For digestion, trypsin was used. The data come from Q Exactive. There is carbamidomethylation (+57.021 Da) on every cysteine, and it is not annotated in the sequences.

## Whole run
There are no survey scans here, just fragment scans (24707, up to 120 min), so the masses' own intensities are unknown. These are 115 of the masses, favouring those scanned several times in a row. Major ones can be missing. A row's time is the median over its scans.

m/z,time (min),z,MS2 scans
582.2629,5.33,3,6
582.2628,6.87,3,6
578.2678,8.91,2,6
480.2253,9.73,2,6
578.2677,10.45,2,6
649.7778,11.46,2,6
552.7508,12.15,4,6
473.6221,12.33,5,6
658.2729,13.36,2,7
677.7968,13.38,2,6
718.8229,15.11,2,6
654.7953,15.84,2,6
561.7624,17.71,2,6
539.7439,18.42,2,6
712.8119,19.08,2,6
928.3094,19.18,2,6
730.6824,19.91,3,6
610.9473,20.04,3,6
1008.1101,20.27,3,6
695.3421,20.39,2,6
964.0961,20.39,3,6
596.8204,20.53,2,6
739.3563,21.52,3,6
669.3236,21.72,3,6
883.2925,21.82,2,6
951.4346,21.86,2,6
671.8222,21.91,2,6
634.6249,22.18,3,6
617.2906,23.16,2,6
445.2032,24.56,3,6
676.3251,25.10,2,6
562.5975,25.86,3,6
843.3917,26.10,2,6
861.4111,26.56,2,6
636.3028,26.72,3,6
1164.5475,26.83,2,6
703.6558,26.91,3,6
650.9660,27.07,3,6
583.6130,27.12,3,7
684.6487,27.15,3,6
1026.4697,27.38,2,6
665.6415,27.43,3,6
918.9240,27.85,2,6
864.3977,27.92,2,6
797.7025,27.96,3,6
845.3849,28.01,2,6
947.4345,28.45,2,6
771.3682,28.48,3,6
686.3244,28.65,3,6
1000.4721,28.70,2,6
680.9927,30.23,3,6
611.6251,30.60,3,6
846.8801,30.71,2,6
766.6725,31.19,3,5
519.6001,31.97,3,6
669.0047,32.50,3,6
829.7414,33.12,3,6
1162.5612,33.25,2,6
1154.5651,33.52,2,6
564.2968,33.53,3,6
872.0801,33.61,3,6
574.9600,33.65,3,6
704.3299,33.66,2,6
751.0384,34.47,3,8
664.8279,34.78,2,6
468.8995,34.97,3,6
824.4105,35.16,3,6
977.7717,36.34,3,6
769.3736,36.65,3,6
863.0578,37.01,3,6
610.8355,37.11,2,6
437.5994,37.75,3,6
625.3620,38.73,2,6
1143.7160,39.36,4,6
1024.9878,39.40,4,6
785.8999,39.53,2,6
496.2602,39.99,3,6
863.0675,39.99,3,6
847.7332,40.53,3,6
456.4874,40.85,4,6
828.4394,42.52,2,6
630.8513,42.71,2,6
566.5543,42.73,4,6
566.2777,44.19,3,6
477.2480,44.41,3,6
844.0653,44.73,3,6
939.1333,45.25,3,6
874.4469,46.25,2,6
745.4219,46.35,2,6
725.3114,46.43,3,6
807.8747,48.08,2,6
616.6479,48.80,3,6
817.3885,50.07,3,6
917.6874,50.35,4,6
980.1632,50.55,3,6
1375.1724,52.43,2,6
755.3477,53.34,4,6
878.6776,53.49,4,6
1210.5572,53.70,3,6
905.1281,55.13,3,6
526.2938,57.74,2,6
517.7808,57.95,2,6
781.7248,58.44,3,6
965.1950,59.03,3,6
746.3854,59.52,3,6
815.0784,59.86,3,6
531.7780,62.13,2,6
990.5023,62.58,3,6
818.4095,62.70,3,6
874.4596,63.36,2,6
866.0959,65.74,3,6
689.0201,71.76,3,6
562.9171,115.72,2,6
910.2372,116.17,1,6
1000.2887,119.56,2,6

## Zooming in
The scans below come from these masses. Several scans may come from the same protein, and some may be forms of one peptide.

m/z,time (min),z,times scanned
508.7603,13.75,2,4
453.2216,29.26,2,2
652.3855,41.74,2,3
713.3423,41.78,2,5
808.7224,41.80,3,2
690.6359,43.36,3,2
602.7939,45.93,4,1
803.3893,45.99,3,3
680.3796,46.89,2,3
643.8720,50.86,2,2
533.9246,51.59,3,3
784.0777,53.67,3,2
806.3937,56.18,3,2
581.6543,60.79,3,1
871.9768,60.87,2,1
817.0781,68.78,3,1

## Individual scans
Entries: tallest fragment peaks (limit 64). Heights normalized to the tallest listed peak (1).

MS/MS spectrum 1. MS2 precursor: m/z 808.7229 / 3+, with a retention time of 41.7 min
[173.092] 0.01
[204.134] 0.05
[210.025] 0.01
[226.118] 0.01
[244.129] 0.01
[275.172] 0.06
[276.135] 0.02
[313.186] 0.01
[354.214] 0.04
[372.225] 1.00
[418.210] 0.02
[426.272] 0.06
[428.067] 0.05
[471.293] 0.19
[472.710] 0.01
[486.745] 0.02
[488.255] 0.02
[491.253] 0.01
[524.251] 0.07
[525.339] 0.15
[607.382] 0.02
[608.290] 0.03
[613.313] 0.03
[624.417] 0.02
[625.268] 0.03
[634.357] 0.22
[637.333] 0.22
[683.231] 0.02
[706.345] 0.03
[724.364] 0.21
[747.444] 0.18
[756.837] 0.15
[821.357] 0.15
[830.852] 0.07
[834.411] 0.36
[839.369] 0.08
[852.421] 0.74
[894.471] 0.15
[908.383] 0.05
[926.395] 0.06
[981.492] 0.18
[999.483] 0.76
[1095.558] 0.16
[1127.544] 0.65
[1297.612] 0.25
Sequences that fit:
1. TAVDHLSQFQSDGGSM[Oxidation]LYVPAGK | almost certain, 99%
Fragment matches:
372.225	y4
999.483	b9
852.421	b8
1127.544	b10
834.411	b8-H2O
1297.612	y13
637.333	b6
634.357	y6
724.364	b7
471.293	y5
747.444	y7
1095.558	y11
756.837	b15-H2O++
894.471	y8
839.369	b16++
524.251	b5
830.852	b16-NH3++
275.172	y3
204.134	y2
354.214	y4-H2O
706.345	b7-H2O
276.135	int(QF)
226.118	int(PAG)
491.253	y9++
173.092	b2

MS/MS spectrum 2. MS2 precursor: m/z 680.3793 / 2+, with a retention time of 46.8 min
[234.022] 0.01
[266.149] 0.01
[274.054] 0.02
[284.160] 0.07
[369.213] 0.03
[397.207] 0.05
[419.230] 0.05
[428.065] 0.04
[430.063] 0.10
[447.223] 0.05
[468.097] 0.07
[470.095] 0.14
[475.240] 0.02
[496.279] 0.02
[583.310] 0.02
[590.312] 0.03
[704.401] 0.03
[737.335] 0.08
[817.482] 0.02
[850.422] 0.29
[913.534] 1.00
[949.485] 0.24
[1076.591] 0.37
Sequences that fit:
1. SPVYPLISGDLAK | highly likely, 90%
Fragment matches:
913.534	y9
1076.591	y10
284.160	b3
447.223	b4
419.230	a4
590.312	y6
583.310	int(PLISGD)
266.149	b3-H2O

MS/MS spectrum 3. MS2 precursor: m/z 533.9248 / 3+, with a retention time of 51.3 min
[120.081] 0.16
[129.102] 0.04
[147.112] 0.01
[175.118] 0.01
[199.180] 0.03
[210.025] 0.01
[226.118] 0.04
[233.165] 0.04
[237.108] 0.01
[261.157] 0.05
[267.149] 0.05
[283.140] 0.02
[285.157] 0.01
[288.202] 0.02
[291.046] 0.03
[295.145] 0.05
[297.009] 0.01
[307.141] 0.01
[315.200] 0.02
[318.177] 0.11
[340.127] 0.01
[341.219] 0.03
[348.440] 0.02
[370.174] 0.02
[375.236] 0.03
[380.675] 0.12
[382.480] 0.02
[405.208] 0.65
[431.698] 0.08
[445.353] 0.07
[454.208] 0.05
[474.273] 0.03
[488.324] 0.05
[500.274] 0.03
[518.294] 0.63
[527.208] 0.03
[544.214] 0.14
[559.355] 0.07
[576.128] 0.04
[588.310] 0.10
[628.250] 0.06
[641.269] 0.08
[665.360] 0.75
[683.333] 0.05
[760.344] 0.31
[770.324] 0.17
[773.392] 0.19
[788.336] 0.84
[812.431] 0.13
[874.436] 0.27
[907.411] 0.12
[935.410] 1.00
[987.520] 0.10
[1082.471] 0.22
Sequences that fit:
1. FDHSGPFFFISGNK | almost certain, 99%
Fragment matches:
935.410	b8
788.336	b7
665.360	y6
405.208	y4
518.294	y5
760.344	a7
1082.471	b9
770.324	b7-H2O
120.081	imm F
544.214	b5
812.431	y7
907.411	a8
318.177	y3
641.269	b6
261.157	y2
267.149	int(FF-CO)
295.145	int(FF)
129.102	y1-H2O
340.127	int(DHS)
147.112	y1
Probably co-isolated: LINIGVLTGQNGEIR, charge 3, m/z 532.97; its peaks: y1 175.118, y2 288.202, b3 341.219, y5 588.310, y7 773.392, y8 874.436, y9 987.520

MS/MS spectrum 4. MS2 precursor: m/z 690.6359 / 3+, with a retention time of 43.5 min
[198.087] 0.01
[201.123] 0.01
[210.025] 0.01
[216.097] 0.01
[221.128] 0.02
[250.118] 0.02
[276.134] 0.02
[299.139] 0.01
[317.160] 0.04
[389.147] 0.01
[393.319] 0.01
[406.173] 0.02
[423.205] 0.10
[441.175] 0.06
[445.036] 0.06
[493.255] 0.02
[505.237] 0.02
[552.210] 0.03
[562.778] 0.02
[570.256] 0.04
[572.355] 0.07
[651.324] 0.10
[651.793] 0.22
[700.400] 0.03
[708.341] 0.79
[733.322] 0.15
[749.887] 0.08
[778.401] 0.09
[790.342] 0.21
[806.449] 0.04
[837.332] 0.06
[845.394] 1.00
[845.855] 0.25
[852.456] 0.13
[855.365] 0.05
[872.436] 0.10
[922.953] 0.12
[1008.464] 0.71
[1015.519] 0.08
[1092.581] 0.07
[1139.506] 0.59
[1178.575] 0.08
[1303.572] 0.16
Sequences that fit:
1. GGTFQNYYMYHGGTNFGR | almost certain, 99%
Fragment matches:
845.394	y8
708.341	y7
1008.464	y9
1139.506	y10
845.855	y14-NH3++
651.793	y11++
790.342	y13++
733.322	y12++
651.324	y6
423.205	y8++
837.332	b15-H2O++
441.175	int(NYY)
570.256	y10++
317.160	y6-H2O++
276.134	int(FQ)
406.173	int(QNY)
493.255	y4
216.097	b3
198.087	b3-H2O

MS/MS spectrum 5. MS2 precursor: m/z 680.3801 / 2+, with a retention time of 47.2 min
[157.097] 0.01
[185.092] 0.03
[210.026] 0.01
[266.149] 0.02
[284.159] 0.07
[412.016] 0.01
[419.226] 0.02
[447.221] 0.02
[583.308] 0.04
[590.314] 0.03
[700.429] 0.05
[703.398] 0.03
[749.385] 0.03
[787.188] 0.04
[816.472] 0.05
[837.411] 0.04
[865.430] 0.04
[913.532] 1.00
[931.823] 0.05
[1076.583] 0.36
The same precursor as scan 2 and at about the same time. The peaks in common include that scan's b3, b4, y6, y9 and y10.
Sequences that fit:
1. SPVYPLISGDLAK | almost certain, 99%
Fragment matches:
913.532	y9
1076.583	y10
284.159	b3
816.472	y8
583.308	int(PLISGD)
590.314	y6
703.398	y7
185.092	b2
419.226	a4
266.149	b3-H2O
447.221	b4
157.097	a2

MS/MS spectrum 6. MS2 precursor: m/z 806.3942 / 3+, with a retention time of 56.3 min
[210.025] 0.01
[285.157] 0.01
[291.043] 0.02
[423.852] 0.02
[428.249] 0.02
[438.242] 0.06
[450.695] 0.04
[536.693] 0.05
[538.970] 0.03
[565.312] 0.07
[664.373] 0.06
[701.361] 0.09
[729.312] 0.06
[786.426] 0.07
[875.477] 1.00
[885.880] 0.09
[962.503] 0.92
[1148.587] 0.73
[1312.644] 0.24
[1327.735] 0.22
Sequences that fit:
1. AMYNVGQAGLTYWSPNVNIYR | highly likely, 90%
Fragment matches:
875.477	y7
962.503	y8
1148.587	y9
701.361	int(PNVNIY)
565.312	y4
438.242	y7++
664.373	y5
285.157	int(VGQ)

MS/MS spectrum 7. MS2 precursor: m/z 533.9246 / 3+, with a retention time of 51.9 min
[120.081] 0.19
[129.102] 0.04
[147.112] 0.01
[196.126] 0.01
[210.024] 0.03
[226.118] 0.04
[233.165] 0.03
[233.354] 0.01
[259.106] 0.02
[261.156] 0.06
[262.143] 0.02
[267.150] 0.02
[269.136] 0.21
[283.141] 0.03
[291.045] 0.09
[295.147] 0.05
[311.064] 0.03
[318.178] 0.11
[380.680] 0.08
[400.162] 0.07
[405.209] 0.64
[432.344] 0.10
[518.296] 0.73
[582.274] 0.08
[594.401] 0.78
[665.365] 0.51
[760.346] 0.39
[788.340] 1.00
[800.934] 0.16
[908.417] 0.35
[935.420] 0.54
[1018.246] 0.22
Same precursor as scan 3. The peaks in common include that scan's b7, b8, y1, y2, y3, y4, y5 and y6.
Sequences that fit:
1. FDHSGPFFFISGNK | almost certain, 99%
Fragment matches:
788.340	b7
518.296	y5
405.209	y4
935.420	b8
665.365	y6
760.346	a7
120.081	imm F
318.178	y3
400.162	b3
261.156	y2
295.147	int(FF)
129.102	y1-H2O
267.150	int(FF-CO)
259.106	int(SGN)
147.112	y1

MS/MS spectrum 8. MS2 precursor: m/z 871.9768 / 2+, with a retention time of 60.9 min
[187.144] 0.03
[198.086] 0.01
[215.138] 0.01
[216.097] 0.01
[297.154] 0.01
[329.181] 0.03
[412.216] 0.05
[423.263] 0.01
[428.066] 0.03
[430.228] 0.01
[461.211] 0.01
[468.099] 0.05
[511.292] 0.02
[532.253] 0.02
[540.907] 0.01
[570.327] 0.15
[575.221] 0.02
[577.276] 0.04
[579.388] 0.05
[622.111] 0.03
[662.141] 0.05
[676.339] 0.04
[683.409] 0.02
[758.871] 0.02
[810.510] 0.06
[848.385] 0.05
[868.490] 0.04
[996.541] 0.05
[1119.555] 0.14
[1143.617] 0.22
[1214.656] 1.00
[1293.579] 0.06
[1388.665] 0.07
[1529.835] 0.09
Sequences that fit:
1. TINTVAFQNAIFYLK | almost certain, 99%
Fragment matches:
1214.656	y10
1143.617	y9
570.327	y4
412.216	b4-H2O
996.541	y8
868.490	y7
187.144	a2
329.181	b3
683.409	y5
423.263	y3
215.138	b2
430.228	b4
216.097	int(NT)
198.086	int(NT-H2O)
461.211	int(AFQN)

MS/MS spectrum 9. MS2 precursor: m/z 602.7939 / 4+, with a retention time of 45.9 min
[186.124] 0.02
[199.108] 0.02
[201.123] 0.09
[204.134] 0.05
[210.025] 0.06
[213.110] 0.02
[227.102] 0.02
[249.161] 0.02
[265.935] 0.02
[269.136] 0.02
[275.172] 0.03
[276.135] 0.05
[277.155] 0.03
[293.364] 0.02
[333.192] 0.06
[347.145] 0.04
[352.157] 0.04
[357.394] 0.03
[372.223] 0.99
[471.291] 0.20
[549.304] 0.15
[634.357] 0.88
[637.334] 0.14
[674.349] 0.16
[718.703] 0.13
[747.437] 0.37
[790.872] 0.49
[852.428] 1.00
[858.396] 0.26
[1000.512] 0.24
Relative to scan 1, the neutral mass is about 16.00 Da lighter. The peaks in common include scan 1's b6, b8, y2, y3, y4, y5, y6 and y7.
Sequences that fit:
1. TAVDHLSQFQSDGGSMLYVPAGK | highly likely, 90%
Fragment matches:
852.428	b8
372.223	y4
634.357	y6
747.437	y7
471.291	y5
637.334	b6
201.123	int(LS)
204.134	y2
276.135	int(QF)
275.172	y3
277.155	int(LY)
249.161	int(LY-CO)
186.124	y2-H2O

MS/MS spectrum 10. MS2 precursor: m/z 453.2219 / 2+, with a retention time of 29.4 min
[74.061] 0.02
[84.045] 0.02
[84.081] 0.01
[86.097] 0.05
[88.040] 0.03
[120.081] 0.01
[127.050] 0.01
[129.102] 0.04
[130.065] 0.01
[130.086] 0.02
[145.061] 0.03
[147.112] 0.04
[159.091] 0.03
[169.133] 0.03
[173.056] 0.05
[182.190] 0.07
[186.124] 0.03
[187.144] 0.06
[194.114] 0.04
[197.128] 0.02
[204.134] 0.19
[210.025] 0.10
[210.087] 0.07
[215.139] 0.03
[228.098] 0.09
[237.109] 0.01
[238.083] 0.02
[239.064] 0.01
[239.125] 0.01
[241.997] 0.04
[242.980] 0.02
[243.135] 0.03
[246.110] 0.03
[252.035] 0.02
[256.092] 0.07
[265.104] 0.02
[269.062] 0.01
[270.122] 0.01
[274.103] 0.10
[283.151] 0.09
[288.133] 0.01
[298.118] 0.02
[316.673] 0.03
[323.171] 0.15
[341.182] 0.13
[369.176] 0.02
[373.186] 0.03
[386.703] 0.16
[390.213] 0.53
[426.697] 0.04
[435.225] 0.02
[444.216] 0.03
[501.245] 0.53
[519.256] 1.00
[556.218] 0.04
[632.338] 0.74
Sequences that fit:
1. DGTIEWGK | almost certain, 99%
Fragment matches:
519.256	y4
632.338	y5
501.245	y4-H2O
390.213	y3
204.134	y2
386.703	y7-H2O++
274.103	b3
256.092	b3-H2O
187.144	int(TI-CO)
86.097	imm L/I
173.056	b2
147.112	y1
129.102	y1-H2O
215.139	int(TI)
186.124	y2-H2O
246.110	a3
373.186	y3-NH3
243.135	int(IE)
159.091	imm W
316.673	y5++
145.061	a2
88.040	a1
444.216	p-H2O++
197.128	int(TI-H2O)
130.086	y1-NH3
369.176	b4-H2O
84.045	imm E-H2O
74.061	imm T
84.081	imm K-NH3

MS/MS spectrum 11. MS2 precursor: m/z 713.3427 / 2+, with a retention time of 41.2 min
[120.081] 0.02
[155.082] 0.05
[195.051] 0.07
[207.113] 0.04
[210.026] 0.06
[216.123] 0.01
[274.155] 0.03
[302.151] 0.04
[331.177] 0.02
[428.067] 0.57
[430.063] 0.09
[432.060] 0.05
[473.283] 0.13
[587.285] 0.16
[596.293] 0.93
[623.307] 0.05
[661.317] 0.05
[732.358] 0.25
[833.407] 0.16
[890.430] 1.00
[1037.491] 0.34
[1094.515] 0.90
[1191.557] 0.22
Sequences that fit:
1. SFPGFGTSGDINAR | almost certain, 99%
Fragment matches:
890.430	y9
596.293	y12++
1094.515	y11
1037.491	y10
732.358	y7
1191.557	y12
587.285	y12-H2O++
833.407	y8
473.283	y4
661.317	y13-NH3++
155.082	int(PG)
207.113	a2
302.151	int(FPG)
120.081	imm F

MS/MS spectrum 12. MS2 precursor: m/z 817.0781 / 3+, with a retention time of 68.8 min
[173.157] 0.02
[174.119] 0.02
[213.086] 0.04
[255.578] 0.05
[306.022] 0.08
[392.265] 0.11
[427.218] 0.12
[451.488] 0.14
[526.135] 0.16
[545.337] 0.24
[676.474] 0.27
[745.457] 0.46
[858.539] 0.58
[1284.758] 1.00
Sequences that fit:
1. LFDFDGSGNPDPTLDLSLLGSLR | about even, 60%
Fragment matches:
1284.758	y12
858.539	y8
745.457	y7
545.337	y5
427.218	int(DPTL)
213.086	int(PD)

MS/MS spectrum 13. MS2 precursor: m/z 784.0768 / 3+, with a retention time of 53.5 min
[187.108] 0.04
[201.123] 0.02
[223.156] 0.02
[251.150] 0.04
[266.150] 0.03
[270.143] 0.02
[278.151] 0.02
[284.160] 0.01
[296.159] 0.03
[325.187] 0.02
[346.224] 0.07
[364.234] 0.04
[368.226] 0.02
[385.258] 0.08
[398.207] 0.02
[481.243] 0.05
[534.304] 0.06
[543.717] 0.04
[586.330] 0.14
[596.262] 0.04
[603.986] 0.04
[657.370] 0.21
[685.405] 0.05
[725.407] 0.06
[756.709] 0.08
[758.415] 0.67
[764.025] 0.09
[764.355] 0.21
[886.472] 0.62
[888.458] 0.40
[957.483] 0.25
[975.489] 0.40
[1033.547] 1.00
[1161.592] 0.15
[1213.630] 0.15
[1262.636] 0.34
Sequences that fit:
1. HILPTYYSLTQFQTASNPLR | almost certain, 99%
Fragment matches:
1033.547	y9
758.415	y7
886.472	y8
888.458	b7
975.489	b8
1262.636	y11
957.483	b8-H2O
657.370	y6
1161.592	y10
586.330	y5
385.258	y3
346.224	b3-H2O
725.407	b6
364.234	b3
251.150	b2
368.226	y3-NH3
201.123	int(SL)
223.156	a2
325.187	int(NPL)

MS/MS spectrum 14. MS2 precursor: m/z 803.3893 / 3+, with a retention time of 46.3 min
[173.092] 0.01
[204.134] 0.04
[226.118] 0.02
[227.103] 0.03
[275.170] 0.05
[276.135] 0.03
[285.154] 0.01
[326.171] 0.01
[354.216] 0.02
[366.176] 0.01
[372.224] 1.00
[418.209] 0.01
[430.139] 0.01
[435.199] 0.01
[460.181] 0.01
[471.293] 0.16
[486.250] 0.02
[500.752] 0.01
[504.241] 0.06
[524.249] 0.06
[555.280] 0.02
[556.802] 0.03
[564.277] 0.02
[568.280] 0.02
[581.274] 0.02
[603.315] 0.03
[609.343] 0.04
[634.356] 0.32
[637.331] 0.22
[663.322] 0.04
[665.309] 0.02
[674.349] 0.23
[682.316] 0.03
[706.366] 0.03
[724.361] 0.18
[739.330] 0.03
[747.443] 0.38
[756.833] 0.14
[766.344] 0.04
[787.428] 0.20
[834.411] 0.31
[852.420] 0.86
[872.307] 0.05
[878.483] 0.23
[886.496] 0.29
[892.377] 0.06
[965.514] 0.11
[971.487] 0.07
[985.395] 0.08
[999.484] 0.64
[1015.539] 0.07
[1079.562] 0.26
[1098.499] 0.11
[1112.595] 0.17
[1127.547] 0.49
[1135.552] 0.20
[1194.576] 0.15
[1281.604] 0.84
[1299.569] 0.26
The same neutral mass as scan 9, in a different charge state and at about the same time. Recurring here: that scan's b6, b8, y2, y3, y4, y5, y6 and y7.
Sequences that fit:
1. TAVDHLSQFQSDGGSMLYVPAGK | almost certain, 99%
Fragment matches:
372.224	y4
852.420	b8
1281.604	y13
999.484	b9
1127.547	b10
747.443	y7
634.356	y6
834.411	b8-H2O
1079.562	y11
878.483	y8
637.331	b6
724.361	b7
471.293	y5
1194.576	y12
756.833	b15-H2O++
965.514	y9
971.487	a9
524.249	b5
275.170	y3
204.134	y2
276.135	int(QF)
226.118	int(PAG)
665.309	b12++
564.277	b10++
555.280	b10-H2O++
354.216	y4-H2O
173.092	b2
366.176	int(DHL)

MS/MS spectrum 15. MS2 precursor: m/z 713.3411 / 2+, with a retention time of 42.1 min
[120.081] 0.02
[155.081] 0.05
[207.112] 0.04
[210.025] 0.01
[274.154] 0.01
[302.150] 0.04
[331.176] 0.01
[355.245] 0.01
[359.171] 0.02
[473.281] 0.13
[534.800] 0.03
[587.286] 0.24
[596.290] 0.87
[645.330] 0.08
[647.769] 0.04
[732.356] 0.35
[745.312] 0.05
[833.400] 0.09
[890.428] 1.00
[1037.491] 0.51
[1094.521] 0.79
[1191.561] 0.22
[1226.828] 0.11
Same precursor as scan 11. Recurring here: that scan's y4, y7, y8, y9, y10, y11, y12 and y12++.
Sequences that fit:
1. SFPGFGTSGDINAR | almost certain, 99%
Fragment matches:
890.428	y9
596.290	y12++
1094.521	y11
1037.491	y10
732.356	y7
587.286	y12-H2O++
1191.561	y12
473.281	y4
833.400	y8
645.330	y6
155.081	int(PG)
207.112	a2
302.150	int(FPG)
359.171	int(PGFG)
120.081	imm F

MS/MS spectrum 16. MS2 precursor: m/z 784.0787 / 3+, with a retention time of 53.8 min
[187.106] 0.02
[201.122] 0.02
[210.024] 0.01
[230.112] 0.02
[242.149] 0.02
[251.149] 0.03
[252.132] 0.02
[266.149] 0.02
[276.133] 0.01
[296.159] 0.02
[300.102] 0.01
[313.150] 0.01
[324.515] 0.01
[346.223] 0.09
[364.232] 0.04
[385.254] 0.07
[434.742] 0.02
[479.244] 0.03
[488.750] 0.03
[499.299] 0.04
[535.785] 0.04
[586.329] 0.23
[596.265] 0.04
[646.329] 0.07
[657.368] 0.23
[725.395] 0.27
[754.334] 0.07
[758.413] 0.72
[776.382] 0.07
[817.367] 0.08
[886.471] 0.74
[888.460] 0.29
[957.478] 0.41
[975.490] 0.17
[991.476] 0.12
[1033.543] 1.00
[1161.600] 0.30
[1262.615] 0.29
The same precursor as scan 13 and at about the same time. Shared peaks include that scan's b8, y3, y5, y6, y7, y8, y9 and y10.
Sequences that fit:
1. HILPTYYSLTQFQTASNPLR | almost certain, 99%
Fragment matches:
1033.543	y9
886.471	y8
758.413	y7
957.478	b8-H2O
1161.600	y10
888.460	b7
725.395	b6
586.329	y5
657.368	y6
975.490	b8
346.223	b3-H2O
385.254	y3
535.785	b9-H2O++
499.299	y4
364.232	b3
479.244	b8-H2O++
251.149	b2
201.122	int(SL)
230.112	int(TQ)
276.133	int(QF)

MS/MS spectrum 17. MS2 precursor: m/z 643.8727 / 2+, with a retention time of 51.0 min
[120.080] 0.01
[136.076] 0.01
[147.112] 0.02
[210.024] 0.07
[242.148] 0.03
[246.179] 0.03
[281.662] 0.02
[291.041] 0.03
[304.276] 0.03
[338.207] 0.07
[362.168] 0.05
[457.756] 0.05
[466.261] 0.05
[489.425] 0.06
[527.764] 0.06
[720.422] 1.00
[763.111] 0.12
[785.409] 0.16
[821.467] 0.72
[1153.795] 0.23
Sequences that fit:
1. [Gln->pyro-Glu]-QILQTPTYIVK | almost certain, 99%
Fragment matches:
720.422	y6
821.467	y7
338.207	b3
466.261	b4
362.168	int(PTY)
242.148	int(LQ)
246.179	y2
147.112	y1
136.076	imm Y

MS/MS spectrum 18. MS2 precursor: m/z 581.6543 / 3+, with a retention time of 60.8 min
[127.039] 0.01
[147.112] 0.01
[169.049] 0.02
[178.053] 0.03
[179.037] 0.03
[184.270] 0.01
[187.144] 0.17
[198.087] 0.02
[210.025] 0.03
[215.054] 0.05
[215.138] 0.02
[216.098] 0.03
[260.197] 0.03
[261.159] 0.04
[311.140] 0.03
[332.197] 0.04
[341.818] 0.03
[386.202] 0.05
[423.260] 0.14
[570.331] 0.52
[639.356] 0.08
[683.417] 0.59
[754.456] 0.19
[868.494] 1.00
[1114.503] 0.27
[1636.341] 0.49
The same neutral mass as scan 8, in a different charge state and at about the same time. Shared peaks include that scan's b2, y3, y4, y5 and y7.
Sequences that fit:
1. TINTVAFQNAIFYLK | almost certain, 99%
Fragment matches:
868.494	y7
683.417	y5
570.331	y4
754.456	y6
187.144	a2
423.260	y3
386.202	int(NTVA)
261.159	int(IF)
332.197	int(AIF)
311.140	int(FY)
260.197	y2
216.098	int(NT)
215.138	b2
198.087	int(NT-H2O)
147.112	y1

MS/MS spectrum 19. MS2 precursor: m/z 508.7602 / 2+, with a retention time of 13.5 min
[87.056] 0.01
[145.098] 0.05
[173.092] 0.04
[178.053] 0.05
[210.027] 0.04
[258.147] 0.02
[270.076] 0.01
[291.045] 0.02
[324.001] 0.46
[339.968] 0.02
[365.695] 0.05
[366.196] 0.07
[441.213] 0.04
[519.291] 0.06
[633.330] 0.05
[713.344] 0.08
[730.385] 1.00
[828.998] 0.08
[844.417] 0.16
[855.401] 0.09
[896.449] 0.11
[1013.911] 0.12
Sequences that fit:
1. TANPNSGSLR | highly likely, 90%
Fragment matches:
730.385	y7
844.417	y8
519.291	y5
633.330	y6
365.695	y7++
145.098	a2
173.092	b2
258.147	int(GSL)
87.056	imm N

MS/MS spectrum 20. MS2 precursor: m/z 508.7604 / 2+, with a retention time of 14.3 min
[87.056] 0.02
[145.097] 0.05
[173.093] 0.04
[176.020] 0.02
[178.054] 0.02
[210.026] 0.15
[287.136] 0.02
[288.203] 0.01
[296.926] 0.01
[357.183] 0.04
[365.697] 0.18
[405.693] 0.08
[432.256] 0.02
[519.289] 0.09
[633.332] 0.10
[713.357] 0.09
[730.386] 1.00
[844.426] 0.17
The same precursor as scan 19. The peaks in common include scan 19's b2, y5, y6, y7, y7++ and y8.
Sequences that fit:
1. TANPNSGSLR | almost certain, 99%
Fragment matches:
730.386	y7
365.697	y7++
844.426	y8
633.332	y6
519.289	y5
713.357	y7-NH3
145.097	a2
173.093	b2
357.183	y7-NH3++
87.056	imm N
432.256	y4
287.136	b3
288.203	y2

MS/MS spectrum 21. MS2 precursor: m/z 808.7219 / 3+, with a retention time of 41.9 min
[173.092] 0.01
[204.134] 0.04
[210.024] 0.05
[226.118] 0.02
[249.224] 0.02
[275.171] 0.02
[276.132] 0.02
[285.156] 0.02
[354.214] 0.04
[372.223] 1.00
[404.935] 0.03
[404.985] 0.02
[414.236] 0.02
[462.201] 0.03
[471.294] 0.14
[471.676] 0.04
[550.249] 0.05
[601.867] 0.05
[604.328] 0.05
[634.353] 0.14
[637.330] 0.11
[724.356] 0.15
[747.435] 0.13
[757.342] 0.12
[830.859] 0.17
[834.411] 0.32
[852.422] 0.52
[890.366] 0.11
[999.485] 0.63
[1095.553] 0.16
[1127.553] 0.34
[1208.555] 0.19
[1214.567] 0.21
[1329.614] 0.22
Same precursor as scan 1 and at about the same time. The peaks in common include scan 1's b10, y2, y3, y4, y5, y6, y7 and y11.
Sequences that fit:
1. TAVDHLSQFQSDGGSM[Oxidation]LYVPAGK | almost certain, 99%
Fragment matches:
372.223	y4
999.485	b9
852.422	b8
1127.553	b10
834.411	b8-H2O
1329.614	b12
1214.567	b11
830.859	b16-NH3++
1095.553	y11
724.356	b7
634.353	y6
471.294	y5
747.435	y7
757.342	b15-NH3++
637.330	b6
354.214	y4-H2O
204.134	y2
275.171	y3
226.118	int(PAG)
276.132	int(QF)
173.092	b2

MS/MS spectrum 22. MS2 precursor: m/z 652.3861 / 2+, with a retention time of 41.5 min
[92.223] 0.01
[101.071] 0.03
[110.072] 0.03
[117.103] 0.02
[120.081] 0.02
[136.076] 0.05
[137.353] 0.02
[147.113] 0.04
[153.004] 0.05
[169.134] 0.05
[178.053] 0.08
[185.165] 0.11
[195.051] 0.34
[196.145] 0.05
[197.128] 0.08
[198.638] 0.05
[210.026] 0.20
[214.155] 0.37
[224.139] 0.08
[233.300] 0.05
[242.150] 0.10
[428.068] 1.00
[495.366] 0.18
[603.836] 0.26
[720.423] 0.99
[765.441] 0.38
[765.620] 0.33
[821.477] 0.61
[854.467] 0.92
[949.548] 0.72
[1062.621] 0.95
Against scan 17, the neutral mass is about 17.03 Da heavier. Recurring here: scan 17's y1, y6 and y7.
Sequences that fit:
1. QILQTPTYIVK | almost certain, 98%
Fragment matches:
720.423	y6
1062.621	y9
821.477	y7
214.155	a2
242.150	b2
224.139	b2-H2O
136.076	imm Y
147.113	y1
101.071	a1

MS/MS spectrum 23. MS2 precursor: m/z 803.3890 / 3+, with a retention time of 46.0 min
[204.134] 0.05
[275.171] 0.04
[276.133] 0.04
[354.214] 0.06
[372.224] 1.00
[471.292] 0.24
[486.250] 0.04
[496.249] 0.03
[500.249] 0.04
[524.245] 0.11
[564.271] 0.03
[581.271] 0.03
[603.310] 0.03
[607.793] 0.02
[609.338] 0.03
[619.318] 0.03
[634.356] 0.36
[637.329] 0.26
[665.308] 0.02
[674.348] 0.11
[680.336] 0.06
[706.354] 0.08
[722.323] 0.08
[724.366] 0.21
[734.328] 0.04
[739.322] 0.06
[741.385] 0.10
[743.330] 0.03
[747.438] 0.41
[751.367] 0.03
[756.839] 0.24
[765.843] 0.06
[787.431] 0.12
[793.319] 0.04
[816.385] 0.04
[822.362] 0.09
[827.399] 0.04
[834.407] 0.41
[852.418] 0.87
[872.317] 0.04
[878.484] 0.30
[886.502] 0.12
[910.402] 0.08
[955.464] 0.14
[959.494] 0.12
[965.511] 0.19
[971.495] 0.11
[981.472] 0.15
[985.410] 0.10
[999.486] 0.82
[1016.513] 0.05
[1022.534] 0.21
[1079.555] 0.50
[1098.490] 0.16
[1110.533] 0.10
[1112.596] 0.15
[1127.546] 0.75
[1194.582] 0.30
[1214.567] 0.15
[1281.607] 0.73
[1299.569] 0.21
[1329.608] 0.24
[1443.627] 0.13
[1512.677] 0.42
Same precursor as scan 14 and at about the same time. Shared peaks include scan 14's y5, y6, y7, y8, y9, y11, y12 and y13.
Sequences that fit:
1. TAVDHLSQFQSDGGSMLYVPAGK | almost certain, 99%
Fragment matches:
372.224	y4
852.418	b8
999.486	b9
1127.546	b10
1281.607	y13
1079.555	y11
1512.677	b15-H2O
747.438	y7
834.407	b8-H2O
634.356	y6
1194.582	y12
878.484	y8
637.329	b6
471.292	y5
756.839	b15-H2O++
1329.608	b12
1022.534	y10
724.366	b7
965.511	y9
1214.567	b11
981.472	b9-H2O
971.495	a9
524.245	b5
822.362	b16-H2O++
706.354	b7-H2O
722.323	b14++
765.843	b15++
354.214	y4-H2O
204.134	y2
275.171	y3
276.133	int(QF)
500.249	b9++
496.249	a5
609.338	a6
564.271	b10++
619.318	b6-H2O
665.308	b12++
607.793	b11++

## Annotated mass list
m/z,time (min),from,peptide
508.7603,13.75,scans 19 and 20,TANPNSGSLR
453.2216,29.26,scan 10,DGTIEWGK
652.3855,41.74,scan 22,QILQTPTYIVK
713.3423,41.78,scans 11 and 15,SFPGFGTSGDINAR
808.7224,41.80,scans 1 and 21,TAVDHLSQFQSDGGSM[Oxidation]LYVPAGK
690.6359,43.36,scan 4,GGTFQNYYMYHGGTNFGR
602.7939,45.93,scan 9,TAVDHLSQFQSDGGSMLYVPAGK
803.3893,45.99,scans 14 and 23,TAVDHLSQFQSDGGSMLYVPAGK
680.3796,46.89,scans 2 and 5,SPVYPLISGDLAK
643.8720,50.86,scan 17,[Gln->pyro-Glu]-QILQTPTYIVK
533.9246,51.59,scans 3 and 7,FDHSGPFFFISGNK
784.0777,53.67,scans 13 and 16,HILPTYYSLTQFQTASNPLR
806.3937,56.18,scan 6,AMYNVGQAGLTYWSPNVNIYR
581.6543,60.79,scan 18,TINTVAFQNAIFYLK
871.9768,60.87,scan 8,TINTVAFQNAIFYLK
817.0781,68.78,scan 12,LFDFDGSGNPDPTLDLSLLGSLR (uncertain)